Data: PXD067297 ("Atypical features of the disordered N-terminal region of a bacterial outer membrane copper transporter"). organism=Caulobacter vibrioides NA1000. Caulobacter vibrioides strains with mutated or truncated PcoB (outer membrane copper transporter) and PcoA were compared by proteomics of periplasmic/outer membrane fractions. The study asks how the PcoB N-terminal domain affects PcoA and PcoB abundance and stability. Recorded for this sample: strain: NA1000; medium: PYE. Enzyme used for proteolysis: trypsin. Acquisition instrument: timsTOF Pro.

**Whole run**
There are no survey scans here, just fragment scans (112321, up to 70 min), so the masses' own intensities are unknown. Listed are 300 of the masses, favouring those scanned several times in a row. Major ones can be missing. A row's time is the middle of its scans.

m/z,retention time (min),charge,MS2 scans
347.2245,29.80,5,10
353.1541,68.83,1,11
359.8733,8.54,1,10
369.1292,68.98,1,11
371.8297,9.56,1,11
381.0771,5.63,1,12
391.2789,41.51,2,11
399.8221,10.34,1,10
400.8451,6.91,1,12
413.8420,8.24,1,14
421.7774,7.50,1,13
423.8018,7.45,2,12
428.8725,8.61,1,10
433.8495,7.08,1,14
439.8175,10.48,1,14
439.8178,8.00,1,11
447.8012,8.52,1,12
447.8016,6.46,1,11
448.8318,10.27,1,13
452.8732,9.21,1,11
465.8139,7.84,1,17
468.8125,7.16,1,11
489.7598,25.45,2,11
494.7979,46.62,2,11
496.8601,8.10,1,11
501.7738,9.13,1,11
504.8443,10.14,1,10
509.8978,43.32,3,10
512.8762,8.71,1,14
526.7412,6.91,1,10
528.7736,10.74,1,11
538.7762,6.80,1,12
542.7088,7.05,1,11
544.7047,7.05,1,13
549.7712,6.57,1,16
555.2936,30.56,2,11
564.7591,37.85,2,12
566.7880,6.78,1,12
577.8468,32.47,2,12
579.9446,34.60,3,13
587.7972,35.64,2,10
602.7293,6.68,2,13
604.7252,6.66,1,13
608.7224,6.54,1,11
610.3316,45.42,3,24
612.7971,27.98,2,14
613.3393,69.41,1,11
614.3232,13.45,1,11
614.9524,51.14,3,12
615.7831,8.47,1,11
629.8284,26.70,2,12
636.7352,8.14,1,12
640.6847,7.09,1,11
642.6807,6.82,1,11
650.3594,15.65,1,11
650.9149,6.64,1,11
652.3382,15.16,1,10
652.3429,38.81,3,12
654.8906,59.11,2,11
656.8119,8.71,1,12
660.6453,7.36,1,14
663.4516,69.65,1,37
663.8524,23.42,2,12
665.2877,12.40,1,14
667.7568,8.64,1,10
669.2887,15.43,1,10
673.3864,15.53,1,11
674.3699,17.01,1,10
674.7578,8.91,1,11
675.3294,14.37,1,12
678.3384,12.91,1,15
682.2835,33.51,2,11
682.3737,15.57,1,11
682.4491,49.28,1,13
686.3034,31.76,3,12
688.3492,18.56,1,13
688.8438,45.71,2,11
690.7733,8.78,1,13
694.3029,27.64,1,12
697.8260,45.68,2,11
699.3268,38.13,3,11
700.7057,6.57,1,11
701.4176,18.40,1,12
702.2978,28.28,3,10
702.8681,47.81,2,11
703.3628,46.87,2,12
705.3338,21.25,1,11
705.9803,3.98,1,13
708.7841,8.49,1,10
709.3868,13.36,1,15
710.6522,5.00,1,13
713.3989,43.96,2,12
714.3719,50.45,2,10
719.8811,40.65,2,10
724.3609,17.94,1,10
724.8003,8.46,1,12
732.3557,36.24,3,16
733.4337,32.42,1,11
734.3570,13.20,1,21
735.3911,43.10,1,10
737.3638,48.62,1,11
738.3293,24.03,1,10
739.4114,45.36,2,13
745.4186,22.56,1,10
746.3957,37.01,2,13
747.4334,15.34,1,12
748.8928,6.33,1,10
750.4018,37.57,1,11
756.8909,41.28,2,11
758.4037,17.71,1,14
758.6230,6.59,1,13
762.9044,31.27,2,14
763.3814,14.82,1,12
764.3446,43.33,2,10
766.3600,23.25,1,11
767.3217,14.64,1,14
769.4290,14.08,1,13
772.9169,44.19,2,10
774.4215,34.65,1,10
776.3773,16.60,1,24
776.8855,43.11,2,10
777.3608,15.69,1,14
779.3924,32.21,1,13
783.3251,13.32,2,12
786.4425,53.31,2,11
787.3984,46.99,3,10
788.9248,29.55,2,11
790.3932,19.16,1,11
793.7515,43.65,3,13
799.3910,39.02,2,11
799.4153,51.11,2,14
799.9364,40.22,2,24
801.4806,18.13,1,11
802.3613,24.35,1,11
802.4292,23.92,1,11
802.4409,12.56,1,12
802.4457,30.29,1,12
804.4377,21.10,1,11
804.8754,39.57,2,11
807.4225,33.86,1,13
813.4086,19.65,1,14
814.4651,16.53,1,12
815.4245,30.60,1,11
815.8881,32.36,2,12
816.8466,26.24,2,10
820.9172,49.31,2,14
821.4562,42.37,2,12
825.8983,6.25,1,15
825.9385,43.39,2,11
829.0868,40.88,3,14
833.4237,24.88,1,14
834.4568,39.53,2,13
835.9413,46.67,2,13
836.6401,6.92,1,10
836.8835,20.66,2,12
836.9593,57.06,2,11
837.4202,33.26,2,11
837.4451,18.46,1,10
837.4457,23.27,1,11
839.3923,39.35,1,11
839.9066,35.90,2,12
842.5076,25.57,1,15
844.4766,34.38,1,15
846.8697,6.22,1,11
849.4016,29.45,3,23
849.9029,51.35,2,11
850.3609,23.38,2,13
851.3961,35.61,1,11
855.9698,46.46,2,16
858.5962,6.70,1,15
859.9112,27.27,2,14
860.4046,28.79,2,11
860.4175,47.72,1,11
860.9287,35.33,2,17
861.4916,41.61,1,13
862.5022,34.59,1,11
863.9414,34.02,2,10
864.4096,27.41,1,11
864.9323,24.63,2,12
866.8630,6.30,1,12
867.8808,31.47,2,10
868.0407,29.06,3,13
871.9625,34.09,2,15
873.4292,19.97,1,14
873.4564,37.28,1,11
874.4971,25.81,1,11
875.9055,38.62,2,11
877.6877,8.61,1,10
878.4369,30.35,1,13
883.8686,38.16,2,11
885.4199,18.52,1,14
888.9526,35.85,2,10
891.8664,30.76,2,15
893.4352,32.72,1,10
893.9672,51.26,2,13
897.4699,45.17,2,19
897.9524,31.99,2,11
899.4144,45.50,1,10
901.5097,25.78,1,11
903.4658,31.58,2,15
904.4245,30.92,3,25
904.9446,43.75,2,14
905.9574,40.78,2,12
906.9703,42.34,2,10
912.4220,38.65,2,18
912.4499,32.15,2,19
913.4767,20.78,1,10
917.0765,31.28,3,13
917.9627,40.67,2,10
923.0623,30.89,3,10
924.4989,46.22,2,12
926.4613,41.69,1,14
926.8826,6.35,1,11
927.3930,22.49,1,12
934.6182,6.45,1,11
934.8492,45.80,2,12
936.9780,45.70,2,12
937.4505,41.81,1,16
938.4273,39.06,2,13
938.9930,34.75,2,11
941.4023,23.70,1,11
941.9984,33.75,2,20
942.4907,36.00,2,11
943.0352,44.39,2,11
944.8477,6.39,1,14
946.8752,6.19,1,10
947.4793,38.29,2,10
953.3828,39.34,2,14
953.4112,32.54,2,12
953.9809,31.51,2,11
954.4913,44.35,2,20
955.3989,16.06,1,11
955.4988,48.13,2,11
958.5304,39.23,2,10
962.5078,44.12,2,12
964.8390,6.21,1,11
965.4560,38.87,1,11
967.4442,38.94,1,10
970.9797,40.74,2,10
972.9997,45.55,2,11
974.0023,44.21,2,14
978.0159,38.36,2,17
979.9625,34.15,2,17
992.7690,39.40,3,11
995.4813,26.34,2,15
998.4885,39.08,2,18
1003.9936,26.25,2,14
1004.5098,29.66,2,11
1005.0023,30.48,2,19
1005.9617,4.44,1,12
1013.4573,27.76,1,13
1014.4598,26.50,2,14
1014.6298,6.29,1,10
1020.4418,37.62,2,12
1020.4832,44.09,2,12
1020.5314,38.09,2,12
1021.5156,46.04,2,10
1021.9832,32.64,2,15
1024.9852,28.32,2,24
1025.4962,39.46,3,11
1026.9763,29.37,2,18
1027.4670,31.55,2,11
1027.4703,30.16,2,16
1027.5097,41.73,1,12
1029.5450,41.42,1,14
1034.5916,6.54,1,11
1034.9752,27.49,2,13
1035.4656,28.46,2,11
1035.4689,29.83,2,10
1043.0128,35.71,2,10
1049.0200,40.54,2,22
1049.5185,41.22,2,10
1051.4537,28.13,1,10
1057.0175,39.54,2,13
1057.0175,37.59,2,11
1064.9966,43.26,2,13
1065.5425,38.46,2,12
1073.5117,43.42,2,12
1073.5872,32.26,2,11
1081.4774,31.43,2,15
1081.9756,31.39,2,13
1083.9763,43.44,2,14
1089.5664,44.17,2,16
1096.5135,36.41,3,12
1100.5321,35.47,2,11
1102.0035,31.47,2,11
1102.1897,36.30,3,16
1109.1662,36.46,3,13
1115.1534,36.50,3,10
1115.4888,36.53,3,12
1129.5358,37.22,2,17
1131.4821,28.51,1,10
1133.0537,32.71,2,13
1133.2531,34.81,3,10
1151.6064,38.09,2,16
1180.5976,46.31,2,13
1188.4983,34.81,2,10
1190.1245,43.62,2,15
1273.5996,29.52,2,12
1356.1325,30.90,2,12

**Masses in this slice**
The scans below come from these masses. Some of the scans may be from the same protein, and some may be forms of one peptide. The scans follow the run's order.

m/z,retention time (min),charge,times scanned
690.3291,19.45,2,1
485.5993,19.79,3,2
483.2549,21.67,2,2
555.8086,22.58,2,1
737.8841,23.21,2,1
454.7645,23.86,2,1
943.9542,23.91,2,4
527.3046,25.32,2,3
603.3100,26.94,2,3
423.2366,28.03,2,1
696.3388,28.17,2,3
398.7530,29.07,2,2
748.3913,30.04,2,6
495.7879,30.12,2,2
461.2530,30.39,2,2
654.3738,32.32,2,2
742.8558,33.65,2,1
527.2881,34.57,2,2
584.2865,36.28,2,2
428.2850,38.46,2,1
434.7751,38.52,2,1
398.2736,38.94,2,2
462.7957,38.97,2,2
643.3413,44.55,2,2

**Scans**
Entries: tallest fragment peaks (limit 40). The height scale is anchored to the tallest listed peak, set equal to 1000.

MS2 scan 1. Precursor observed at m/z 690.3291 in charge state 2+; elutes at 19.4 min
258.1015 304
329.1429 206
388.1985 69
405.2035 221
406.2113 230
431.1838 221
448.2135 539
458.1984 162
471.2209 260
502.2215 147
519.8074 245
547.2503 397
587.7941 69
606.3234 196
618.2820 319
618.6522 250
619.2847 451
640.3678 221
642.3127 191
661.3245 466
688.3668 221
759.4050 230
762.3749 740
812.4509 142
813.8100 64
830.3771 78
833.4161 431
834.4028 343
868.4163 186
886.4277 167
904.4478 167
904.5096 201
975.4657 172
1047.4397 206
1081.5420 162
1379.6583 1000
Sequences that fit:
  FADAAAATQGAETR (90%)
Protein: ABC-2 type transport system permease protein (CCNA_00880, A0A0H3C6Q8)
Assigned peaks:
258.1015 304 ?
329.1429 206 internal-ADAA
388.1985 69 ?
405.2035 221 y3+
406.2113 230 ?
431.1838 221 ?
448.2135 539 ?
458.1984 162 b5-H2O+
471.2209 260 ?
502.2215 147 ?
519.8074 245 ?
547.2503 397 b6+
587.7941 69 ?
606.3234 196 ?
618.2820 319 b7+
618.6522 250 ?
619.2847 451 ?
640.3678 221 ?
642.3127 191 ?
661.3245 466 y6+
688.3668 221 ?
759.4050 230 ?
762.3749 740 y7+
812.4509 142 ?
813.8100 64 ?
830.3771 78 b9-NH3+
833.4161 431 y8+
834.4028 343 ?
868.4163 186 ?
886.4277 167 y9-H2O+
904.4478 167 y9+
904.5096 201 ?
975.4657 172 b11+
1047.4397 206 ?
1081.5420 162 ?
1379.6583 1000 precursor+

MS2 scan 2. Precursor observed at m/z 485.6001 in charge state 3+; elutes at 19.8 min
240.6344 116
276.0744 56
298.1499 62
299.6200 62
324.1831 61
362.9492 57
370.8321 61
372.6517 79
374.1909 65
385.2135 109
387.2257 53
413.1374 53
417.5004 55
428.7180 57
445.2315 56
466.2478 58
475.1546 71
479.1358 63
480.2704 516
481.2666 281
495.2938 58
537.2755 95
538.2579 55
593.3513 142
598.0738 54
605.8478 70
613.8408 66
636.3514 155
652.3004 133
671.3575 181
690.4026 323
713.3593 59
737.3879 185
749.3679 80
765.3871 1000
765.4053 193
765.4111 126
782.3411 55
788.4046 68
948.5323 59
Sequences that fit:
  LDRPPGEPLPHAR (99%)
Protein: TetR-family transcriptional regulator (CCNA_00811, A0A0H3C7V1)
Assigned peaks:
240.6344 116 y4++
276.0744 56 ?
298.1499 62 ?
299.6200 62 ?
324.1831 61 ?
362.9492 57 ?
370.8321 61 ?
372.6517 79 ?
374.1909 65 b7-H2O++
385.2135 109 b3+
387.2257 53 ?
413.1374 53 ?
417.5004 55 ?
428.7180 57 ?
445.2315 56 ?
466.2478 58 ?
475.1546 71 ?
479.1358 63 ?
480.2704 516 y4+
481.2666 281 ?
495.2938 58 ?
537.2755 95 ?
538.2579 55 ?
593.3513 142 y5+
598.0738 54 ?
605.8478 70 ?
613.8408 66 y11++
636.3514 155 b6+
652.3004 133 ?
671.3575 181 y12++
690.4026 323 y6+
713.3593 59 ?
737.3879 185 ?
749.3679 80 ?
765.3871 1000 b7+
765.4053 193 ?
765.4111 126 ?
782.3411 55 ?
788.4046 68 ?
948.5323 59 ?

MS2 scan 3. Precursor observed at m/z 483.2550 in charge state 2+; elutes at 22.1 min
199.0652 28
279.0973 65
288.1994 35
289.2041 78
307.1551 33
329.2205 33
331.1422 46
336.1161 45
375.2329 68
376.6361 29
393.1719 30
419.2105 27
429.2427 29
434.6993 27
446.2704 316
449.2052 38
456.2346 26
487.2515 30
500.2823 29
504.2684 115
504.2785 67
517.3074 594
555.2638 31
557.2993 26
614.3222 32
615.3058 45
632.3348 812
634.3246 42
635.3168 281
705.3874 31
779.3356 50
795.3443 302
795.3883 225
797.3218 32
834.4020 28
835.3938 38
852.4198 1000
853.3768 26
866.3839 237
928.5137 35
Sequences that fit:
  LGYDAATVR (99%)
Protein: TetR-family transcriptional regulator (CCNA_00811, A0A0H3C7V1)
Assigned peaks:
199.0652 28 ?
279.0973 65 internal-YD
288.1994 35 ?
289.2041 78 ?
307.1551 33 ?
329.2205 33 ?
331.1422 46 ?
336.1161 45 internal-GYD
375.2329 68 y3+
376.6361 29 ?
393.1719 30 ?
419.2105 27 ?
429.2427 29 y4-NH3+
434.6993 27 ?
446.2704 316 y4+
449.2052 38 b4+
456.2346 26 ?
487.2515 30 ?
500.2823 29 y5-NH3+
504.2684 115 ?
504.2785 67 ?
517.3074 594 y5+
555.2638 31 ?
557.2993 26 ?
614.3222 32 y6-H2O+
615.3058 45 y6-NH3+
632.3348 812 y6+
634.3246 42 ?
635.3168 281 ?
705.3874 31 ?
779.3356 50 ?
795.3443 302 ?
795.3883 225 y7+
797.3218 32 ?
834.4020 28 y8-H2O+
835.3938 38 y8-NH3+
852.4198 1000 y8+
853.3768 26 ?
866.3839 237 ?
928.5137 35 ?

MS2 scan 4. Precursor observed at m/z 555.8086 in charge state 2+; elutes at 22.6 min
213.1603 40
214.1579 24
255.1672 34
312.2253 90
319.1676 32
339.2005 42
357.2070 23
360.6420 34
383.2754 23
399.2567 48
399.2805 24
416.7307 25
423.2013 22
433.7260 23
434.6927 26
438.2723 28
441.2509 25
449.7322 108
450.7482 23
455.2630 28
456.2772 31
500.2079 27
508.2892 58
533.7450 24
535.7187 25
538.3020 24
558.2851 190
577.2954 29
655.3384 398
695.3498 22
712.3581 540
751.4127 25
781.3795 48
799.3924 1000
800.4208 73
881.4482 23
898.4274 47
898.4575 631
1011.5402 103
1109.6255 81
Sequences that fit:
  VLVSGPPGAGKE (99%)
Protein: Nitrogen assimilation regulatory protein ntrX (ntrX, A0A0H3C963)
Assigned peaks:
213.1603 40 b2+
214.1579 24 ?
255.1672 34 ?
312.2253 90 b3+
319.1676 32 y7-H2O++
339.2005 42 ?
357.2070 23 ?
360.6420 34 ?
383.2754 23 ?
399.2567 48 b4+
399.2805 24 ?
416.7307 25 ?
423.2013 22 ?
433.7260 23 ?
434.6927 26 ?
438.2723 28 b5-H2O+
441.2509 25 ?
449.7322 108 y10++
450.7482 23 ?
455.2630 28 ?
456.2772 31 b5+
500.2079 27 ?
508.2892 58 ?
533.7450 24 ?
535.7187 25 ?
538.3020 24 ?
558.2851 190 y6+
577.2954 29 ?
655.3384 398 y7+
695.3498 22 ?
712.3581 540 y8+
751.4127 25 ?
781.3795 48 y9-H2O+
799.3924 1000 y9+
800.4208 73 ?
881.4482 23 ?
898.4274 47 ?
898.4575 631 y10+
1011.5402 103 y11+
1109.6255 81 ?

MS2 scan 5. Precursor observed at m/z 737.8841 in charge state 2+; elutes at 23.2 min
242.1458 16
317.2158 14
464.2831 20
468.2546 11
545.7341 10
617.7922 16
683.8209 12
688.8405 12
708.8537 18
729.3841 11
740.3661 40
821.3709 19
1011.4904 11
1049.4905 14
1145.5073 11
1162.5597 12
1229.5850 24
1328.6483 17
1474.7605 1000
Sequences that fit:
  RPVDTQGAADFAVK (90%)
Protein: TetR-family transcriptional regulator (CCNA_00811, A0A0H3C7V1)
Assigned peaks:
242.1458 16 ?
317.2158 14 y3+
464.2831 20 y4+
468.2546 11 b4+
545.7341 10 ?
617.7922 16 ?
683.8209 12 ?
688.8405 12 ?
708.8537 18 ?
729.3841 11 ?
740.3661 40 ?
821.3709 19 ?
1011.4904 11 b10+
1049.4905 14 ?
1145.5073 11 ?
1162.5597 12 ?
1229.5850 24 b12+
1328.6483 17 b13+
1474.7605 1000 precursor+

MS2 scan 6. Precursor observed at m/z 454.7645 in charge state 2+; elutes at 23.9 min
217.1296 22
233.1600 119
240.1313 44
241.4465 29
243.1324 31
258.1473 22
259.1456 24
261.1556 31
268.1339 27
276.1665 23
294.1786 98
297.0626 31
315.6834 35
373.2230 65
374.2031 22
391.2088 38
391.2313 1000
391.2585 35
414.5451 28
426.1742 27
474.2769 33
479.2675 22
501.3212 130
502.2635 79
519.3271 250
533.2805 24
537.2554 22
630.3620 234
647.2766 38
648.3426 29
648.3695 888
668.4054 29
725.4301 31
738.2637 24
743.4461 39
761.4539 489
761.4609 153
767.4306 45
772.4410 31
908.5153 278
Sequences that fit:
  FLEKPFK (99%)
Protein: Nitrogen assimilation regulatory protein ntrX (ntrX, A0A0H3C963)
Assigned peaks:
217.1296 22 ?
233.1600 119 a2+
240.1313 44 ?
241.4465 29 ?
243.1324 31 internal-LE
258.1473 22 ?
259.1456 24 ?
261.1556 31 b2+
268.1339 27 ?
276.1665 23 ?
294.1786 98 y2+
297.0626 31 ?
315.6834 35 y5-H2O++
373.2230 65 y3-H2O+
374.2031 22 y3-NH3+
391.2088 38 ?
391.2313 1000 y3+
391.2585 35 ?
414.5451 28 ?
426.1742 27 ?
474.2769 33 ?
479.2675 22 ?
501.3212 130 ?
502.2635 79 internal-EKPF
519.3271 250 y4+
533.2805 24 ?
537.2554 22 ?
630.3620 234 y5-H2O+
647.2766 38 ?
648.3426 29 ?
648.3695 888 y5+
668.4054 29 ?
725.4301 31 ?
738.2637 24 ?
743.4461 39 y6-H2O+
761.4539 489 y6+
761.4609 153 ?
767.4306 45 ?
772.4410 31 ?
908.5153 278 precursor+

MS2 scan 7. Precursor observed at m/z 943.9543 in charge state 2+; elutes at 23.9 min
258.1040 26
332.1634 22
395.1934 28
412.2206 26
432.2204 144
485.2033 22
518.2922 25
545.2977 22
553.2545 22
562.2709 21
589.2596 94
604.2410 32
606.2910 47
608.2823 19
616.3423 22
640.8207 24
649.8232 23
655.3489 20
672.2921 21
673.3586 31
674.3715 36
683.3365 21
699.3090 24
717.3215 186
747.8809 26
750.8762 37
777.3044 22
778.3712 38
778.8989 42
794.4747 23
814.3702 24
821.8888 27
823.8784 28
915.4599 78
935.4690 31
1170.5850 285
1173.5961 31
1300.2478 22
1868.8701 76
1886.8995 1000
Sequences that fit:
  MLSGAEQPSAGNAGAIGAER (99%)
Protein: Nitrogen assimilation regulatory protein ntrX (ntrX, A0A0H3C963)
Assigned peaks:
258.1040 26 ?
332.1634 22 b3+
395.1934 28 ?
412.2206 26 ?
432.2204 144 y4+
485.2033 22 ?
518.2922 25 ?
545.2977 22 y5+
553.2545 22 ?
562.2709 21 ?
589.2596 94 b6+
604.2410 32 ?
606.2910 47 ?
608.2823 19 ?
616.3423 22 y6+
640.8207 24 y14-H2O++
649.8232 23 y14++
655.3489 20 y7-H2O+
672.2921 21 ?
673.3586 31 y7+
674.3715 36 ?
683.3365 21 ?
699.3090 24 b7-H2O+
717.3215 186 b7+
747.8809 26 ?
750.8762 37 ?
777.3044 22 ?
778.3712 38 y17++
778.8989 42 ?
794.4747 23 ?
814.3702 24 b8+
821.8888 27 y18++
823.8784 28 ?
915.4599 78 y10+
935.4690 31 ?
1170.5850 285 y13+
1173.5961 31 ?
1300.2478 22 ?
1868.8701 76 ?
1886.8995 1000 precursor+

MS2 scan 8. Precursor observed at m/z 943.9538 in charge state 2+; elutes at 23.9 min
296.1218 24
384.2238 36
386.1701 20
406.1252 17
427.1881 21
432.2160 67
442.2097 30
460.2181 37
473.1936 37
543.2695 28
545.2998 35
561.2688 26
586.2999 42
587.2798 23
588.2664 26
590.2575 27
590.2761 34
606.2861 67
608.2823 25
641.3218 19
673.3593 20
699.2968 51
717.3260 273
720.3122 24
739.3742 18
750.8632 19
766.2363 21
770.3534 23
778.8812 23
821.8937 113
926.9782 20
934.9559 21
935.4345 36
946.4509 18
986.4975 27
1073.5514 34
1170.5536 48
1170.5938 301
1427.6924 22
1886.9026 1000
Same precursor as scan 7 and at about the same time. Recurring here: that scan's b7+, y4+, y5+, y7+, y13+ and y18++.
Sequences that fit:
  MLSGAEQPSAGNAGAIGAER (90%)
Protein: Nitrogen assimilation regulatory protein ntrX (ntrX, A0A0H3C963)
Assigned peaks:
296.1218 24 ?
384.2238 36 ?
386.1701 20 ?
406.1252 17 ?
427.1881 21 ?
432.2160 67 y4+
442.2097 30 b5-H2O+
460.2181 37 b5+
473.1936 37 ?
543.2695 28 ?
545.2998 35 y5+
561.2688 26 ?
586.2999 42 ?
587.2798 23 ?
588.2664 26 ?
590.2575 27 ?
590.2761 34 ?
606.2861 67 ?
608.2823 25 ?
641.3218 19 y14-NH3++
673.3593 20 y7+
699.2968 51 ?
717.3260 273 b7+
720.3122 24 ?
739.3742 18 ?
750.8632 19 ?
766.2363 21 ?
770.3534 23 ?
778.8812 23 ?
821.8937 113 y18++
926.9782 20 ?
934.9559 21 precursor-H2O++
935.4345 36 precursor-NH3++
946.4509 18 ?
986.4975 27 y11+
1073.5514 34 y12+
1170.5536 48 ?
1170.5938 301 y13+
1427.6924 22 y15+
1886.9026 1000 precursor+

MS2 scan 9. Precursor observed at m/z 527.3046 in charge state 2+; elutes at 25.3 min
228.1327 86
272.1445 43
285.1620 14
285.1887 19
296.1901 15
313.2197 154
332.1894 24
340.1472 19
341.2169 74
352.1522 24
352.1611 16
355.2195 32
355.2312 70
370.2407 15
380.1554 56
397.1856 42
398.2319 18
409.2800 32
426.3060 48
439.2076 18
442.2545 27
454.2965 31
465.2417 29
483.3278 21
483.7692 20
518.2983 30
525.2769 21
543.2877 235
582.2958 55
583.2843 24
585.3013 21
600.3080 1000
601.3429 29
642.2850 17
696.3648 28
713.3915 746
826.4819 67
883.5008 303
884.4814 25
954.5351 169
Sequences that fit:
  VAGLLGPNGAGK (99%)
Protein: Lipopolysaccharide export system ATP-binding protein LptB (CCNA_03714, A0A0H3CCX7)
Assigned peaks:
228.1327 86 b3+
272.1445 43 y6++
285.1620 14 ?
285.1887 19 ?
296.1901 15 ?
313.2197 154 a4+
332.1894 24 y4+
340.1472 19 ?
341.2169 74 b4+
352.1522 24 ?
352.1611 16 ?
355.2195 32 ?
355.2312 70 internal-AGLL
370.2407 15 ?
380.1554 56 ?
397.1856 42 ?
398.2319 18 ?
409.2800 32 ?
426.3060 48 a5+
439.2076 18 ?
442.2545 27 y10++
454.2965 31 b5+
465.2417 29 ?
483.3278 21 ?
483.7692 20 ?
518.2983 30 precursor-H2O++
525.2769 21 ?
543.2877 235 y6+
582.2958 55 ?
583.2843 24 y7-NH3+
585.3013 21 ?
600.3080 1000 y7+
601.3429 29 ?
642.2850 17 ?
696.3648 28 y8-NH3+
713.3915 746 y8+
826.4819 67 y9+
883.5008 303 y10+
884.4814 25 ?
954.5351 169 y11+

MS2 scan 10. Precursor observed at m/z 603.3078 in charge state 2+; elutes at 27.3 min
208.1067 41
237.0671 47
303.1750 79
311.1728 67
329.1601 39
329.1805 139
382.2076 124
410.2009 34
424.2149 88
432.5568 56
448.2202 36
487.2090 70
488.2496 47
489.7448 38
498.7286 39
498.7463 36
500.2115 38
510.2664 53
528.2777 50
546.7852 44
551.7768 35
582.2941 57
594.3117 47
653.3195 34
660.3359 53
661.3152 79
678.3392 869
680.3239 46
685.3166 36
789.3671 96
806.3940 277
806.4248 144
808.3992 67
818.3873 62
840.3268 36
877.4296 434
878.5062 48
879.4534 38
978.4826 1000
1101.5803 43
Sequences that fit:
  NITAQPMFQR (99%)
Protein: Lipopolysaccharide export system ATP-binding protein LptB (CCNA_03714, A0A0H3CCX7)
Assigned peaks:
208.1067 41 ?
237.0671 47 ?
303.1750 79 y2+
311.1728 67 b3-H2O+
329.1601 39 ?
329.1805 139 b3+
382.2076 124 b4-H2O+
410.2009 34 ?
424.2149 88 ?
432.5568 56 ?
448.2202 36 ?
487.2090 70 ?
488.2496 47 ?
489.7448 38 y8++
498.7286 39 ?
498.7463 36 ?
500.2115 38 ?
510.2664 53 b5-H2O+
528.2777 50 b5+
546.7852 44 ?
551.7768 35 ?
582.2941 57 ?
594.3117 47 ?
653.3195 34 ?
660.3359 53 ?
661.3152 79 y5-NH3+
678.3392 869 y5+
680.3239 46 ?
685.3166 36 ?
789.3671 96 y6-NH3+
806.3940 277 y6+
806.4248 144 ?
808.3992 67 ?
818.3873 62 ?
840.3268 36 ?
877.4296 434 y7+
878.5062 48 ?
879.4534 38 ?
978.4826 1000 y8+
1101.5803 43 ?

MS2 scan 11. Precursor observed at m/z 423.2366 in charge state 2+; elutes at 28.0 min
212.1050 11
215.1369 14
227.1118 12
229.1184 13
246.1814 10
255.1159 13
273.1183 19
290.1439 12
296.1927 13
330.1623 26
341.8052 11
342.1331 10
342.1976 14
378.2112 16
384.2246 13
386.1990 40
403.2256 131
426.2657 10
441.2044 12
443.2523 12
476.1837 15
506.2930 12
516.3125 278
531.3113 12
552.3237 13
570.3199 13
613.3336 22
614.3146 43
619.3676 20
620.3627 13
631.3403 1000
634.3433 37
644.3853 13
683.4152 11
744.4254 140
Sequences that fit:
  TLDIIDR (99%)
Protein: Lipopolysaccharide export system ATP-binding protein LptB (CCNA_03714, A0A0H3CCX7)
Assigned peaks:
212.1050 11 ?
215.1369 14 b2+
227.1118 12 ?
229.1184 13 internal-LD
246.1814 10 ?
255.1159 13 ?
273.1183 19 y2-NH3+
290.1439 12 y2+
296.1927 13 ?
330.1623 26 b3+
341.8052 11 ?
342.1331 10 ?
342.1976 14 internal-LDI
378.2112 16 ?
384.2246 13 ?
386.1990 40 y3-NH3+
403.2256 131 y3+
426.2657 10 ?
441.2044 12 ?
443.2523 12 b4+
476.1837 15 ?
506.2930 12 ?
516.3125 278 y4+
531.3113 12 ?
552.3237 13 ?
570.3199 13 ?
613.3336 22 y5-H2O+
614.3146 43 y5-NH3+
619.3676 20 ?
620.3627 13 ?
631.3403 1000 y5+
634.3433 37 ?
644.3853 13 ?
683.4152 11 ?
744.4254 140 y6+

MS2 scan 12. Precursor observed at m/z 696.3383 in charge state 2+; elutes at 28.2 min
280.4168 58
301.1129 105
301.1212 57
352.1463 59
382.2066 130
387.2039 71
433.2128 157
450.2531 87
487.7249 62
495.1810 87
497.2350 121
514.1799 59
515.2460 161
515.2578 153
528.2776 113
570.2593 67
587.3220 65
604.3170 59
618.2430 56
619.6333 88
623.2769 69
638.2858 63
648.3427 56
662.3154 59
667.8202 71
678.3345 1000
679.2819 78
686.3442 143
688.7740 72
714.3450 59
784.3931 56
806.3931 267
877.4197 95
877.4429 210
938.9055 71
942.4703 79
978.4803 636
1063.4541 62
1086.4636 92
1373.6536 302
Against scan 10, the neutral mass is about 186.06 Da heavier. Recurring here: that scan's y5+, y6+, y7+ and y8+. Moved by the same mass: that scan's b3+ to 515.2460 (b5+ here), b5+ to 714.3450 (b7+ here).
Sequences that fit:
  GENITAQPMFQR (99%)
Protein: Lipopolysaccharide export system ATP-binding protein LptB (CCNA_03714, A0A0H3CCX7)
Assigned peaks:
280.4168 58 ?
301.1129 105 b3+
301.1212 57 ?
352.1463 59 ?
382.2066 130 ?
387.2039 71 ?
433.2128 157 y3-NH3+
450.2531 87 y3+
487.7249 62 ?
495.1810 87 ?
497.2350 121 b5-H2O+
514.1799 59 ?
515.2460 161 b5+
515.2578 153 ?
528.2776 113 ?
570.2593 67 ?
587.3220 65 ?
604.3170 59 ?
618.2430 56 ?
619.6333 88 ?
623.2769 69 ?
638.2858 63 ?
648.3427 56 ?
662.3154 59 ?
667.8202 71 y11++
678.3345 1000 y5+
679.2819 78 ?
686.3442 143 a7+
688.7740 72 ?
714.3450 59 b7+
784.3931 56 ?
806.3931 267 y6+
877.4197 95 ?
877.4429 210 y7+
938.9055 71 ?
942.4703 79 ?
978.4803 636 y8+
1063.4541 62 ?
1086.4636 92 ?
1373.6536 302 ?

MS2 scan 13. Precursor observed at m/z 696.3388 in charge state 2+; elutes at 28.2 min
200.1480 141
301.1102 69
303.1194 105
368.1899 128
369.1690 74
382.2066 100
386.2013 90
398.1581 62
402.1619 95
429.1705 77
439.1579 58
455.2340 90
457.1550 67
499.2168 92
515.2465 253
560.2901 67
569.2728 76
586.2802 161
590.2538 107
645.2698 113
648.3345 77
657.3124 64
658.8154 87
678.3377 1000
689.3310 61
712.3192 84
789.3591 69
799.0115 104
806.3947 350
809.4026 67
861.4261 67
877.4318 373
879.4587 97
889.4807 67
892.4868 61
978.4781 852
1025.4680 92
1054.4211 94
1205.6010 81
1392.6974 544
Same precursor as scan 12 and at about the same time. Shared peaks include scan 12's b3+, b5+, y5+, y6+, y7+ and y8+.
Sequences that fit:
  GENITAQPMFQR (99%)
Protein: Lipopolysaccharide export system ATP-binding protein LptB (CCNA_03714, A0A0H3CCX7)
Assigned peaks:
200.1480 141 ?
301.1102 69 b3+
303.1194 105 ?
368.1899 128 ?
369.1690 74 ?
382.2066 100 ?
386.2013 90 ?
398.1581 62 ?
402.1619 95 ?
429.1705 77 ?
439.1579 58 ?
455.2340 90 ?
457.1550 67 ?
499.2168 92 ?
515.2465 253 b5+
560.2901 67 ?
569.2728 76 ?
586.2802 161 b6+
590.2538 107 ?
645.2698 113 ?
648.3345 77 ?
657.3124 64 ?
658.8154 87 y11-H2O++
678.3377 1000 y5+
689.3310 61 ?
712.3192 84 ?
789.3591 69 ?
799.0115 104 ?
806.3947 350 y6+
809.4026 67 ?
861.4261 67 ?
877.4318 373 y7+
879.4587 97 ?
889.4807 67 ?
892.4868 61 ?
978.4781 852 y8+
1025.4680 92 ?
1054.4211 94 ?
1205.6010 81 y10+
1392.6974 544 ?

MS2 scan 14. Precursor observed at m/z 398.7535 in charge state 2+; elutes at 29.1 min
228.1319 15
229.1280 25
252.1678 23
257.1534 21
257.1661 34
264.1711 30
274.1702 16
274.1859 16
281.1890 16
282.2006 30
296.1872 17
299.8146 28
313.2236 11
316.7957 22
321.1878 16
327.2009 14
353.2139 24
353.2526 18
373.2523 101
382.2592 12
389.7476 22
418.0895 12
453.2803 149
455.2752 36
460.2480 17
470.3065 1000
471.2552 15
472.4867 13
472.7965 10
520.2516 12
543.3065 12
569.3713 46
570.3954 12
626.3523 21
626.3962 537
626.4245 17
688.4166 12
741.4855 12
Sequences that fit:
  LNVVPVR (55%)
  LNVPVVR (10%)
Two adjacent residues could be the other way round.
Protein: Nitrogen assimilation regulatory protein ntrX (ntrX, A0A0H3C963), if the peptide is right
Assigned peaks (top candidate):
228.1319 15 b2+
229.1280 25 ?
252.1678 23 ?
257.1534 21 ?
257.1661 34 ?
264.1711 30 ?
274.1702 16 ?
274.1859 16 y2+
281.1890 16 ?
282.2006 30 ?
296.1872 17 ?
299.8146 28 ?
313.2236 11 ?
316.7957 22 ?
321.1878 16 ?
327.2009 14 b3+
353.2139 24 ?
353.2526 18 ?
373.2523 101 ?
382.2592 12 ?
389.7476 22 precursor-H2O++
418.0895 12 ?
453.2803 149 y4-NH3+
455.2752 36 ?
460.2480 17 ?
470.3065 1000 y4+
471.2552 15 ?
472.4867 13 ?
472.7965 10 ?
520.2516 12 ?
543.3065 12 ?
569.3713 46 y5+
570.3954 12 ?
626.3523 21 ?
626.3962 537 ?
626.4245 17 ?
688.4166 12 ?
741.4855 12 ?

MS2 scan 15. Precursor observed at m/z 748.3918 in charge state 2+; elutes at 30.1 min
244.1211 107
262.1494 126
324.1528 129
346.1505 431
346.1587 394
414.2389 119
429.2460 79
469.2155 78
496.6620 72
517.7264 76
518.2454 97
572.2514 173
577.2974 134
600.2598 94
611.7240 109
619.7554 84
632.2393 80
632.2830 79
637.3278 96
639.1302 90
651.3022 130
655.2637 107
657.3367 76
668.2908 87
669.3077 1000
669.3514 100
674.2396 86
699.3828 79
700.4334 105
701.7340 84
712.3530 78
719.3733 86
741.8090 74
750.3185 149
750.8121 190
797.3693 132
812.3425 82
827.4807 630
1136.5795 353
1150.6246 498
Sequences that fit:
  KPGAVFVQPPEPTE (80%)
Protein: DNA-binding protein (CCNA_01430, A0A0H3C6I2), if the peptide is right
Assigned peaks:
244.1211 107 ?
262.1494 126 ?
324.1528 129 internal-PPE
346.1505 431 ?
346.1587 394 y3+
414.2389 119 b8++
429.2460 79 ?
469.2155 78 ?
496.6620 72 ?
517.7264 76 ?
518.2454 97 ?
572.2514 173 y5+
577.2974 134 ?
600.2598 94 ?
611.7240 109 ?
619.7554 84 ?
632.2393 80 ?
632.2830 79 ?
637.3278 96 ?
639.1302 90 ?
651.3022 130 y6-H2O+
655.2637 107 ?
657.3367 76 ?
668.2908 87 ?
669.3077 1000 y6+
669.3514 100 ?
674.2396 86 ?
699.3828 79 ?
700.4334 105 ?
701.7340 84 ?
712.3530 78 ?
719.3733 86 ?
741.8090 74 ?
750.3185 149 ?
750.8121 190 ?
797.3693 132 y7+
812.3425 82 ?
827.4807 630 b8+
1136.5795 353 ?
1150.6246 498 b11+

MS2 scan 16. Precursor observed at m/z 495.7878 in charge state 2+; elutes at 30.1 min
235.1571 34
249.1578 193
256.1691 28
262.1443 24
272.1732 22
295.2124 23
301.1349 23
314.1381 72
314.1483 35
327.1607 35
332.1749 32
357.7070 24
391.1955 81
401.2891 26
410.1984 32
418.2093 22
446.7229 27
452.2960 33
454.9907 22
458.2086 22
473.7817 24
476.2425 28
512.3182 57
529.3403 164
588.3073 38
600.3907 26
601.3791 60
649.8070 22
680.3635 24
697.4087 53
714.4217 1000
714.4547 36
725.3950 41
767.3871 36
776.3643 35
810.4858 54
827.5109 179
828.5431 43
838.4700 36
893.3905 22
Sequences that fit:
  YLNAQILR (99%)
Protein: Nitrogen assimilation regulatory protein ntrX (ntrX, A0A0H3C963)
Assigned peaks:
235.1571 34 ?
249.1578 193 a2+
256.1691 28 ?
262.1443 24 ?
272.1732 22 ?
295.2124 23 ?
301.1349 23 ?
314.1381 72 ?
314.1483 35 ?
327.1607 35 ?
332.1749 32 ?
357.7070 24 ?
391.1955 81 b3+
401.2891 26 y3+
410.1984 32 ?
418.2093 22 ?
446.7229 27 ?
452.2960 33 ?
454.9907 22 ?
458.2086 22 ?
473.7817 24 ?
476.2425 28 ?
512.3182 57 y4-NH3+
529.3403 164 y4+
588.3073 38 ?
600.3907 26 y5+
601.3791 60 ?
649.8070 22 ?
680.3635 24 ?
697.4087 53 y6-NH3+
714.4217 1000 y6+
714.4547 36 ?
725.3950 41 ?
767.3871 36 ?
776.3643 35 ?
810.4858 54 y7-NH3+
827.5109 179 y7+
828.5431 43 ?
838.4700 36 ?
893.3905 22 ?

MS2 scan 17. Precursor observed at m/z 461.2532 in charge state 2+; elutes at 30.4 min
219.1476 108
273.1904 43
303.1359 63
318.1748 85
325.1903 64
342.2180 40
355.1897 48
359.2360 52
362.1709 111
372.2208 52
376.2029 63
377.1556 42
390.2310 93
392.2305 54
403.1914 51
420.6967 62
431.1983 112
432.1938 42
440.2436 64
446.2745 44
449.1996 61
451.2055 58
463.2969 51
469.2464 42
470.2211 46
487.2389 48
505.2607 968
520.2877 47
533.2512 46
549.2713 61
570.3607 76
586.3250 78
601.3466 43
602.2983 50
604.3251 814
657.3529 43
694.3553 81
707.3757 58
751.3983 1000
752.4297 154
Sequences that fit:
  GLFVDSVGK (98%)
Protein: Lipopolysaccharide export system ATP-binding protein LptB (CCNA_03714, A0A0H3CCX7)
Assigned peaks:
219.1476 108 ?
273.1904 43 ?
303.1359 63 ?
318.1748 85 ?
325.1903 64 ?
342.2180 40 ?
355.1897 48 ?
359.2360 52 ?
362.1709 111 internal-FVD
372.2208 52 y4-H2O+
376.2029 63 y7++
377.1556 42 ?
390.2310 93 y4+
392.2305 54 ?
403.1914 51 ?
420.6967 62 ?
431.1983 112 ?
432.1938 42 ?
440.2436 64 ?
446.2745 44 ?
449.1996 61 internal-FVDS
451.2055 58 ?
463.2969 51 ?
469.2464 42 ?
470.2211 46 ?
487.2389 48 ?
505.2607 968 y5+
520.2877 47 ?
533.2512 46 ?
549.2713 61 ?
570.3607 76 ?
586.3250 78 y6-H2O+
601.3466 43 ?
602.2983 50 ?
604.3251 814 y6+
657.3529 43 ?
694.3553 81 ?
707.3757 58 ?
751.3983 1000 y7+
752.4297 154 ?

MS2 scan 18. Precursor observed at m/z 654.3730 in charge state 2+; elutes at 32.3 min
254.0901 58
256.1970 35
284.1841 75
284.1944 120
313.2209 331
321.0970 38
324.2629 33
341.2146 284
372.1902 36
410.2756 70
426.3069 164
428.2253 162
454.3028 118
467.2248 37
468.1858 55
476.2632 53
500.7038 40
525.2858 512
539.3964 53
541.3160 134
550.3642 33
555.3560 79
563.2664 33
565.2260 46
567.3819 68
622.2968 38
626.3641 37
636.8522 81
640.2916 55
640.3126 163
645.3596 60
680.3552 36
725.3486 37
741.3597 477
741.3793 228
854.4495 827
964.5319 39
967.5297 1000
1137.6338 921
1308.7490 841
Sequences that fit:
  GIGILITDHNVR (99%)
Protein: Lipopolysaccharide export system ATP-binding protein LptB (CCNA_03714, A0A0H3CCX7)
Assigned peaks:
254.0901 58 ?
256.1970 35 ?
284.1841 75 ?
284.1944 120 internal-IGI
313.2209 331 a4+
321.0970 38 ?
324.2629 33 ?
341.2146 284 b4+
372.1902 36 ?
410.2756 70 ?
426.3069 164 a5+
428.2253 162 ?
454.3028 118 b5+
467.2248 37 internal-ITDH
468.1858 55 ?
476.2632 53 ?
500.7038 40 ?
525.2858 512 y4+
539.3964 53 ?
541.3160 134 ?
550.3642 33 ?
555.3560 79 ?
563.2664 33 ?
565.2260 46 ?
567.3819 68 b6+
622.2968 38 y5-H2O+
626.3641 37 ?
636.8522 81 ?
640.2916 55 ?
640.3126 163 y5+
645.3596 60 precursor-H2O++
680.3552 36 ?
725.3486 37 ?
741.3597 477 y6+
741.3793 228 ?
854.4495 827 y7+
964.5319 39 ?
967.5297 1000 y8+
1137.6338 921 y10+
1308.7490 841 ?

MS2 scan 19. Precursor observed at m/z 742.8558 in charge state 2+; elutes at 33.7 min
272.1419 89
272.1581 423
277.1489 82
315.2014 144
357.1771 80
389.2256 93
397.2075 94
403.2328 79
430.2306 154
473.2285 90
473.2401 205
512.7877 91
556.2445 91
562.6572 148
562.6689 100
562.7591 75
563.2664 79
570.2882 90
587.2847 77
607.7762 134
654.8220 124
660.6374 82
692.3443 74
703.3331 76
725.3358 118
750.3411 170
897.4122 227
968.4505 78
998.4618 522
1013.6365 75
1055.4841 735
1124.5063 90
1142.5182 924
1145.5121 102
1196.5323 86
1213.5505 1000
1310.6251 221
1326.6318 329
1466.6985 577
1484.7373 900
Sequences that fit:
  TGLASGTFYNYYK (99%)
Protein: TetR-family transcriptional regulator (CCNA_00811, A0A0H3C7V1)
Assigned peaks:
272.1419 89 ?
272.1581 423 b3+
277.1489 82 ?
315.2014 144 ?
357.1771 80 ?
389.2256 93 ?
397.2075 94 ?
403.2328 79 ?
430.2306 154 b5+
473.2285 90 ?
473.2401 205 y3+
512.7877 91 ?
556.2445 91 ?
562.6572 148 ?
562.6689 100 ?
562.7591 75 y9-H2O++
563.2664 79 ?
570.2882 90 b7-H2O+
587.2847 77 y4+
607.7762 134 ?
654.8220 124 y11-H2O++
660.6374 82 ?
692.3443 74 ?
703.3331 76 ?
725.3358 118 ?
750.3411 170 y5+
897.4122 227 y6+
968.4505 78 ?
998.4618 522 y7+
1013.6365 75 ?
1055.4841 735 y8+
1124.5063 90 y9-H2O+
1142.5182 924 y9+
1145.5121 102 ?
1196.5323 86 y10-NH3+
1213.5505 1000 y10+
1310.6251 221 ?
1326.6318 329 y11+
1466.6985 577 ?
1484.7373 900 ?

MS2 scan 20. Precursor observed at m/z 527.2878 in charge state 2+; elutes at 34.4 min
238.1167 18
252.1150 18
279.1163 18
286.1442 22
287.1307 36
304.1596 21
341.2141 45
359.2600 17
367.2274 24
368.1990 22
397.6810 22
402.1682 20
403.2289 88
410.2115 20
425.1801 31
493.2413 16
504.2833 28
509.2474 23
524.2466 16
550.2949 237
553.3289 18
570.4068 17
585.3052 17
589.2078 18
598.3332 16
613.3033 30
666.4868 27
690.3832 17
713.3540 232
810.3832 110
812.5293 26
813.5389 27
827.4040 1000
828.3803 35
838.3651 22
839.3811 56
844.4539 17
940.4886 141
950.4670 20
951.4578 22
Sequences that fit:
  LINYFVER (99%)
Protein: Nitrogen assimilation regulatory protein ntrX (ntrX, A0A0H3C963)
Assigned peaks:
238.1167 18 ?
252.1150 18 ?
279.1163 18 ?
286.1442 22 ?
287.1307 36 y2-NH3+
304.1596 21 y2+
341.2141 45 b3+
359.2600 17 ?
367.2274 24 ?
368.1990 22 ?
397.6810 22 ?
402.1682 20 ?
403.2289 88 y3+
410.2115 20 ?
425.1801 31 internal-NYF
493.2413 16 ?
504.2833 28 b4+
509.2474 23 ?
524.2466 16 internal-NYFV
550.2949 237 y4+
553.3289 18 ?
570.4068 17 ?
585.3052 17 ?
589.2078 18 ?
598.3332 16 ?
613.3033 30 ?
666.4868 27 ?
690.3832 17 ?
713.3540 232 y5+
810.3832 110 y6-NH3+
812.5293 26 ?
813.5389 27 ?
827.4040 1000 y6+
828.3803 35 ?
838.3651 22 ?
839.3811 56 ?
844.4539 17 ?
940.4886 141 y7+
950.4670 20 ?
951.4578 22 ?

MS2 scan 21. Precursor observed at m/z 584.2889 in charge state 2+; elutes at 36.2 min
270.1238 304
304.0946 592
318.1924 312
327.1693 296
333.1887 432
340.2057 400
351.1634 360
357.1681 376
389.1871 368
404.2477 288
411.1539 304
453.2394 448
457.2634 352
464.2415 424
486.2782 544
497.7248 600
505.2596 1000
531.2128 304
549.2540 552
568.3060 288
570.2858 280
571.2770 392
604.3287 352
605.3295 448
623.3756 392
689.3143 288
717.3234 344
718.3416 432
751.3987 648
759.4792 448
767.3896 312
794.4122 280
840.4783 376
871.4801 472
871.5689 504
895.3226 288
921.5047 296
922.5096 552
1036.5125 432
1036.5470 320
Against scan 17, this peptide measures about 246.07 Da heavier. Recurring here: that scan's y5+, y6+ and y7+.
Sequences that fit:
  MDGLFVDSVGK (99%)
Protein: Lipopolysaccharide export system ATP-binding protein LptB (CCNA_03714, A0A0H3CCX7)
Assigned peaks:
270.1238 304 ?
304.0946 592 b3+
318.1924 312 ?
327.1693 296 ?
333.1887 432 ?
340.2057 400 ?
351.1634 360 ?
357.1681 376 ?
389.1871 368 ?
404.2477 288 ?
411.1539 304 ?
453.2394 448 ?
457.2634 352 ?
464.2415 424 ?
486.2782 544 ?
497.7248 600 ?
505.2596 1000 y5+
531.2128 304 ?
549.2540 552 ?
568.3060 288 ?
570.2858 280 ?
571.2770 392 ?
604.3287 352 y6+
605.3295 448 ?
623.3756 392 ?
689.3143 288 ?
717.3234 344 ?
718.3416 432 ?
751.3987 648 y7+
759.4792 448 ?
767.3896 312 ?
794.4122 280 ?
840.4783 376 ?
871.4801 472 ?
871.5689 504 ?
895.3226 288 ?
921.5047 296 y9+
922.5096 552 ?
1036.5125 432 ?
1036.5470 320 ?

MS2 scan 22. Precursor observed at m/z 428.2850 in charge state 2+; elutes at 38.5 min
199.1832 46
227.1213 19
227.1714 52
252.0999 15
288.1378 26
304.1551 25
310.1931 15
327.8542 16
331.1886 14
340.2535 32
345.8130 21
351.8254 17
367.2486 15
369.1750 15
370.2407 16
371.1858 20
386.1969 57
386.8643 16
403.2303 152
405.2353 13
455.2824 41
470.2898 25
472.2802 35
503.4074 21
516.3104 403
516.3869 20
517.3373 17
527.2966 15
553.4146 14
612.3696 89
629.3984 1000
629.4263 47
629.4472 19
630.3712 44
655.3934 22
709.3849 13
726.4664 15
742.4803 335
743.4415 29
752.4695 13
Sequences that fit:
  LLLIVER (99%)
Protein: Nitrogen assimilation regulatory protein ntrX (ntrX, A0A0H3C963)
Assigned peaks:
199.1832 46 a2+
227.1213 19 ?
227.1714 52 b2+
252.0999 15 ?
288.1378 26 ?
304.1551 25 ?
310.1931 15 ?
327.8542 16 ?
331.1886 14 ?
340.2535 32 b3+
345.8130 21 ?
351.8254 17 ?
367.2486 15 ?
369.1750 15 ?
370.2407 16 ?
371.1858 20 ?
386.1969 57 y3-NH3+
386.8643 16 ?
403.2303 152 y3+
405.2353 13 ?
455.2824 41 internal-LIVE
470.2898 25 ?
472.2802 35 ?
503.4074 21 ?
516.3104 403 y4+
516.3869 20 ?
517.3373 17 ?
527.2966 15 ?
553.4146 14 ?
612.3696 89 y5-NH3+
629.3984 1000 y5+
629.4263 47 ?
629.4472 19 ?
630.3712 44 ?
655.3934 22 ?
709.3849 13 ?
726.4664 15 ?
742.4803 335 y6+
743.4415 29 ?
752.4695 13 ?

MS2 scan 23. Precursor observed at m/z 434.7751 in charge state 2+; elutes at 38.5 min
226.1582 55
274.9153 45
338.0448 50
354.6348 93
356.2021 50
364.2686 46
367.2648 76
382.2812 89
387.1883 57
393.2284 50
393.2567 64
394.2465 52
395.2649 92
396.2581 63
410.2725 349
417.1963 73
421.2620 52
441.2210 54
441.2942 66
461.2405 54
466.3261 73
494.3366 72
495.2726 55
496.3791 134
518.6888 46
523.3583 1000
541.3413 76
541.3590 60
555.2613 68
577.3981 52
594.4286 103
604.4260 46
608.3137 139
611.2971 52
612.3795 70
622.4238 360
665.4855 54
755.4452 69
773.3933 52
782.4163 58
Sequences that fit:
  KPALLVLD (80%)
Protein: Nitrogen assimilation regulatory protein ntrX (ntrX, A0A0H3C963), if the peptide is right
Assigned peaks:
226.1582 55 b2+
274.9153 45 ?
338.0448 50 ?
354.6348 93 ?
356.2021 50 ?
364.2686 46 ?
367.2648 76 ?
382.2812 89 a4+
387.1883 57 ?
393.2284 50 ?
393.2567 64 b4-NH3+
394.2465 52 ?
395.2649 92 internal-PALL
396.2581 63 ?
410.2725 349 b4+
417.1963 73 ?
421.2620 52 ?
441.2210 54 ?
441.2942 66 ?
461.2405 54 ?
466.3261 73 ?
494.3366 72 internal-PALLV
495.2726 55 ?
496.3791 134 ?
518.6888 46 ?
523.3583 1000 b5+
541.3413 76 ?
541.3590 60 ?
555.2613 68 ?
577.3981 52 ?
594.4286 103 ?
604.4260 46 b6-H2O+
608.3137 139 ?
611.2971 52 ?
612.3795 70 ?
622.4238 360 b6+
665.4855 54 ?
755.4452 69 ?
773.3933 52 ?
782.4163 58 ?

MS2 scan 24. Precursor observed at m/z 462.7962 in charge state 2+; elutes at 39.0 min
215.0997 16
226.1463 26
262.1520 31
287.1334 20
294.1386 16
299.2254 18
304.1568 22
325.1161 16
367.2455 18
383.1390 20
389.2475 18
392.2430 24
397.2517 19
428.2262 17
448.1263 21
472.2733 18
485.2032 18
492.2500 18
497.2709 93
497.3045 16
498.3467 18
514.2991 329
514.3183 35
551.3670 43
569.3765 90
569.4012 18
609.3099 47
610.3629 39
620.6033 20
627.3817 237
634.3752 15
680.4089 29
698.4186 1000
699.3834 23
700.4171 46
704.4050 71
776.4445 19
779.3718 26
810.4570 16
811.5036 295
Sequences that fit:
  IIALPLRE (99%)
Protein: Nitrogen assimilation regulatory protein ntrX (ntrX, A0A0H3C963)
Assigned peaks:
215.0997 16 ?
226.1463 26 ?
262.1520 31 ?
287.1334 20 y2-NH3+
294.1386 16 ?
299.2254 18 ?
304.1568 22 ?
325.1161 16 ?
367.2455 18 internal-PLR
383.1390 20 ?
389.2475 18 ?
392.2430 24 ?
397.2517 19 y7-H2O++
428.2262 17 ?
448.1263 21 ?
472.2733 18 ?
485.2032 18 ?
492.2500 18 ?
497.2709 93 y4-NH3+
497.3045 16 ?
498.3467 18 ?
514.2991 329 y4+
514.3183 35 ?
551.3670 43 ?
569.3765 90 ?
569.4012 18 ?
609.3099 47 ?
610.3629 39 ?
620.6033 20 ?
627.3817 237 y5+
634.3752 15 ?
680.4089 29 y6-H2O+
698.4186 1000 y6+
699.3834 23 ?
700.4171 46 ?
704.4050 71 ?
776.4445 19 ?
779.3718 26 ?
810.4570 16 ?
811.5036 295 y7+

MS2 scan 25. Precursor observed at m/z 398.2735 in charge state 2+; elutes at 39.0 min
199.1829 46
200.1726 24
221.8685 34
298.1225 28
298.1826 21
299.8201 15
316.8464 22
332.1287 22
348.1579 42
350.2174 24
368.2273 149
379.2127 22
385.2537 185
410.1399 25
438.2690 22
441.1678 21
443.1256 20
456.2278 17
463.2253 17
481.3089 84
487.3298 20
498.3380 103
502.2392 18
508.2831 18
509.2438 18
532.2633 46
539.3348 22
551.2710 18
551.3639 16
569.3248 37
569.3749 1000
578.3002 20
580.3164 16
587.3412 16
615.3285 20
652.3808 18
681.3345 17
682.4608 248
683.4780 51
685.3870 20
Against scan 24, the neutral mass is about 129.05 Da lighter. Shifted by that mass: that scan's y4+ to 385.2537 (y3+ here), y5+ to 498.3380 (y4+ here), y6+ to 569.3749 (y5+ here), y7+ to 682.4608 (y6+ here).
Sequences that fit:
  IIALPLR (98%)
Protein: Nitrogen assimilation regulatory protein ntrX (ntrX, A0A0H3C963)
Assigned peaks:
199.1829 46 a2+
200.1726 24 ?
221.8685 34 ?
298.1225 28 ?
298.1826 21 ?
299.8201 15 ?
316.8464 22 ?
332.1287 22 ?
348.1579 42 ?
350.2174 24 ?
368.2273 149 y3-NH3+
379.2127 22 ?
385.2537 185 y3+
410.1399 25 ?
438.2690 22 ?
441.1678 21 ?
443.1256 20 ?
456.2278 17 ?
463.2253 17 ?
481.3089 84 y4-NH3+
487.3298 20 ?
498.3380 103 y4+
502.2392 18 ?
508.2831 18 ?
509.2438 18 ?
532.2633 46 ?
539.3348 22 ?
551.2710 18 ?
551.3639 16 ?
569.3248 37 ?
569.3749 1000 y5+
578.3002 20 ?
580.3164 16 ?
587.3412 16 ?
615.3285 20 ?
652.3808 18 ?
681.3345 17 ?
682.4608 248 y6+
683.4780 51 ?
685.3870 20 ?

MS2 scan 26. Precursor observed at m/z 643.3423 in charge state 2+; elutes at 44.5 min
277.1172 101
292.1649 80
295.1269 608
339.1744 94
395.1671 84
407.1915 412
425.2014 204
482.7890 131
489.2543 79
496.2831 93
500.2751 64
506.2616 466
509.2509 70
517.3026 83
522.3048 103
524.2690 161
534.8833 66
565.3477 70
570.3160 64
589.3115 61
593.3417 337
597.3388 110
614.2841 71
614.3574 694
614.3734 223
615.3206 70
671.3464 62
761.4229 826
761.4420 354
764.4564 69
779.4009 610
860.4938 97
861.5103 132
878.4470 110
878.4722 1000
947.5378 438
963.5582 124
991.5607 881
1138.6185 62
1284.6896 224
Sequences that fit:
  ASIIHAGEVLFE (99%)
Protein: Lipopolysaccharide export system ATP-binding protein LptB (CCNA_03714, A0A0H3CCX7)
Assigned peaks:
277.1172 101 y2-H2O+
292.1649 80 ?
295.1269 608 y2+
339.1744 94 ?
395.1671 84 internal-HAGE
407.1915 412 ?
425.2014 204 ?
482.7890 131 ?
489.2543 79 ?
496.2831 93 b10++
500.2751 64 ?
506.2616 466 ?
509.2509 70 ?
517.3026 83 ?
522.3048 103 b5+
524.2690 161 ?
534.8833 66 ?
565.3477 70 a6+
570.3160 64 ?
589.3115 61 ?
593.3417 337 b6+
597.3388 110 ?
614.2841 71 ?
614.3574 694 ?
614.3734 223 ?
615.3206 70 ?
671.3464 62 ?
761.4229 826 ?
761.4420 354 ?
764.4564 69 ?
779.4009 610 b8+
860.4938 97 ?
861.5103 132 ?
878.4470 110 ?
878.4722 1000 b9+
947.5378 438 ?
963.5582 124 a10+
991.5607 881 b10+
1138.6185 62 b11+
1284.6896 224 ?

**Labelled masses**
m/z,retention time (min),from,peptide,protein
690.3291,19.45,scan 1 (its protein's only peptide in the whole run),FADAAAATQGAETR,ABC-2 type transport system permease protein (A0A0H3C6Q8) (rests on one peptide)
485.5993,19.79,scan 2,LDRPPGEPLPHAR,TetR-family transcriptional regulator (A0A0H3C7V1)
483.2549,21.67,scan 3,LGYDAATVR,TetR-family transcriptional regulator (A0A0H3C7V1)
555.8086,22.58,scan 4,VLVSGPPGAGKE,ntrX
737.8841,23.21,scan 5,RPVDTQGAADFAVK,TetR-family transcriptional regulator (A0A0H3C7V1)
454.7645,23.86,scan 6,FLEKPFK,ntrX
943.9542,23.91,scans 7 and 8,MLSGAEQPSAGNAGAIGAER,ntrX
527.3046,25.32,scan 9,VAGLLGPNGAGK,Lipopolysaccharide export system ATP-binding protein LptB (A0A0H3CCX7)
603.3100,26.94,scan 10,NITAQPMFQR,Lipopolysaccharide export system ATP-binding protein LptB (A0A0H3CCX7)
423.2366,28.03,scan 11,TLDIIDR,Lipopolysaccharide export system ATP-binding protein LptB (A0A0H3CCX7)
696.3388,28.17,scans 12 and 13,GENITAQPMFQR,Lipopolysaccharide export system ATP-binding protein LptB (A0A0H3CCX7)
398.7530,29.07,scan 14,LNVVPVR (uncertain),"ntrX, if the peptide is right"
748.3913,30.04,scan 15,KPGAVFVQPPEPTE (uncertain),"DNA-binding protein (A0A0H3C6I2), if the peptide is right"
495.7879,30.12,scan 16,YLNAQILR,ntrX
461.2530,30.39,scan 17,GLFVDSVGK,Lipopolysaccharide export system ATP-binding protein LptB (A0A0H3CCX7)
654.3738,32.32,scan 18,GIGILITDHNVR,Lipopolysaccharide export system ATP-binding protein LptB (A0A0H3CCX7)
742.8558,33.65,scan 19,TGLASGTFYNYYK,TetR-family transcriptional regulator (A0A0H3C7V1)
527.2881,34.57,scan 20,LINYFVER,ntrX
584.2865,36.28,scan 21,MDGLFVDSVGK,Lipopolysaccharide export system ATP-binding protein LptB (A0A0H3CCX7)
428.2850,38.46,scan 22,LLLIVER,ntrX
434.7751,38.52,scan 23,KPALLVLD (uncertain),"ntrX, if the peptide is right"
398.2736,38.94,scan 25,IIALPLR,ntrX
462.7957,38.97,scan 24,IIALPLRE,ntrX
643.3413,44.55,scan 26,ASIIHAGEVLFE,Lipopolysaccharide export system ATP-binding protein LptB (A0A0H3CCX7)

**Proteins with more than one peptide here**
- Scans 2, 3, 5 and 19: 4 peptides of TetR-family transcriptional regulator (CCNA_00811, A0A0H3C7V1). These scans cover residues 41-49, 55-67, 122-134 and 186-199 of its 211 residues.
- Scans 4, 6, 7, 8, 16, 20, 22, 24 and 25: 8 peptides of Nitrogen assimilation regulatory protein ntrX (ntrX, A0A0H3C963). These scans cover residues 102-108, 112-118, 166-177, 320-327, 382-409 and 418-425 of its 462 residues. Scans 14 and 23 may belong here too.
- Scans 9, 10, 11, 12, 13, 17, 18, 21 and 26: 8 peptides of Lipopolysaccharide export system ATP-binding protein LptB (CCNA_03714, A0A0H3CCX7). These scans cover residues 8-18, 38-49, 71-82, 193-204 and 206-224 of its 252 residues.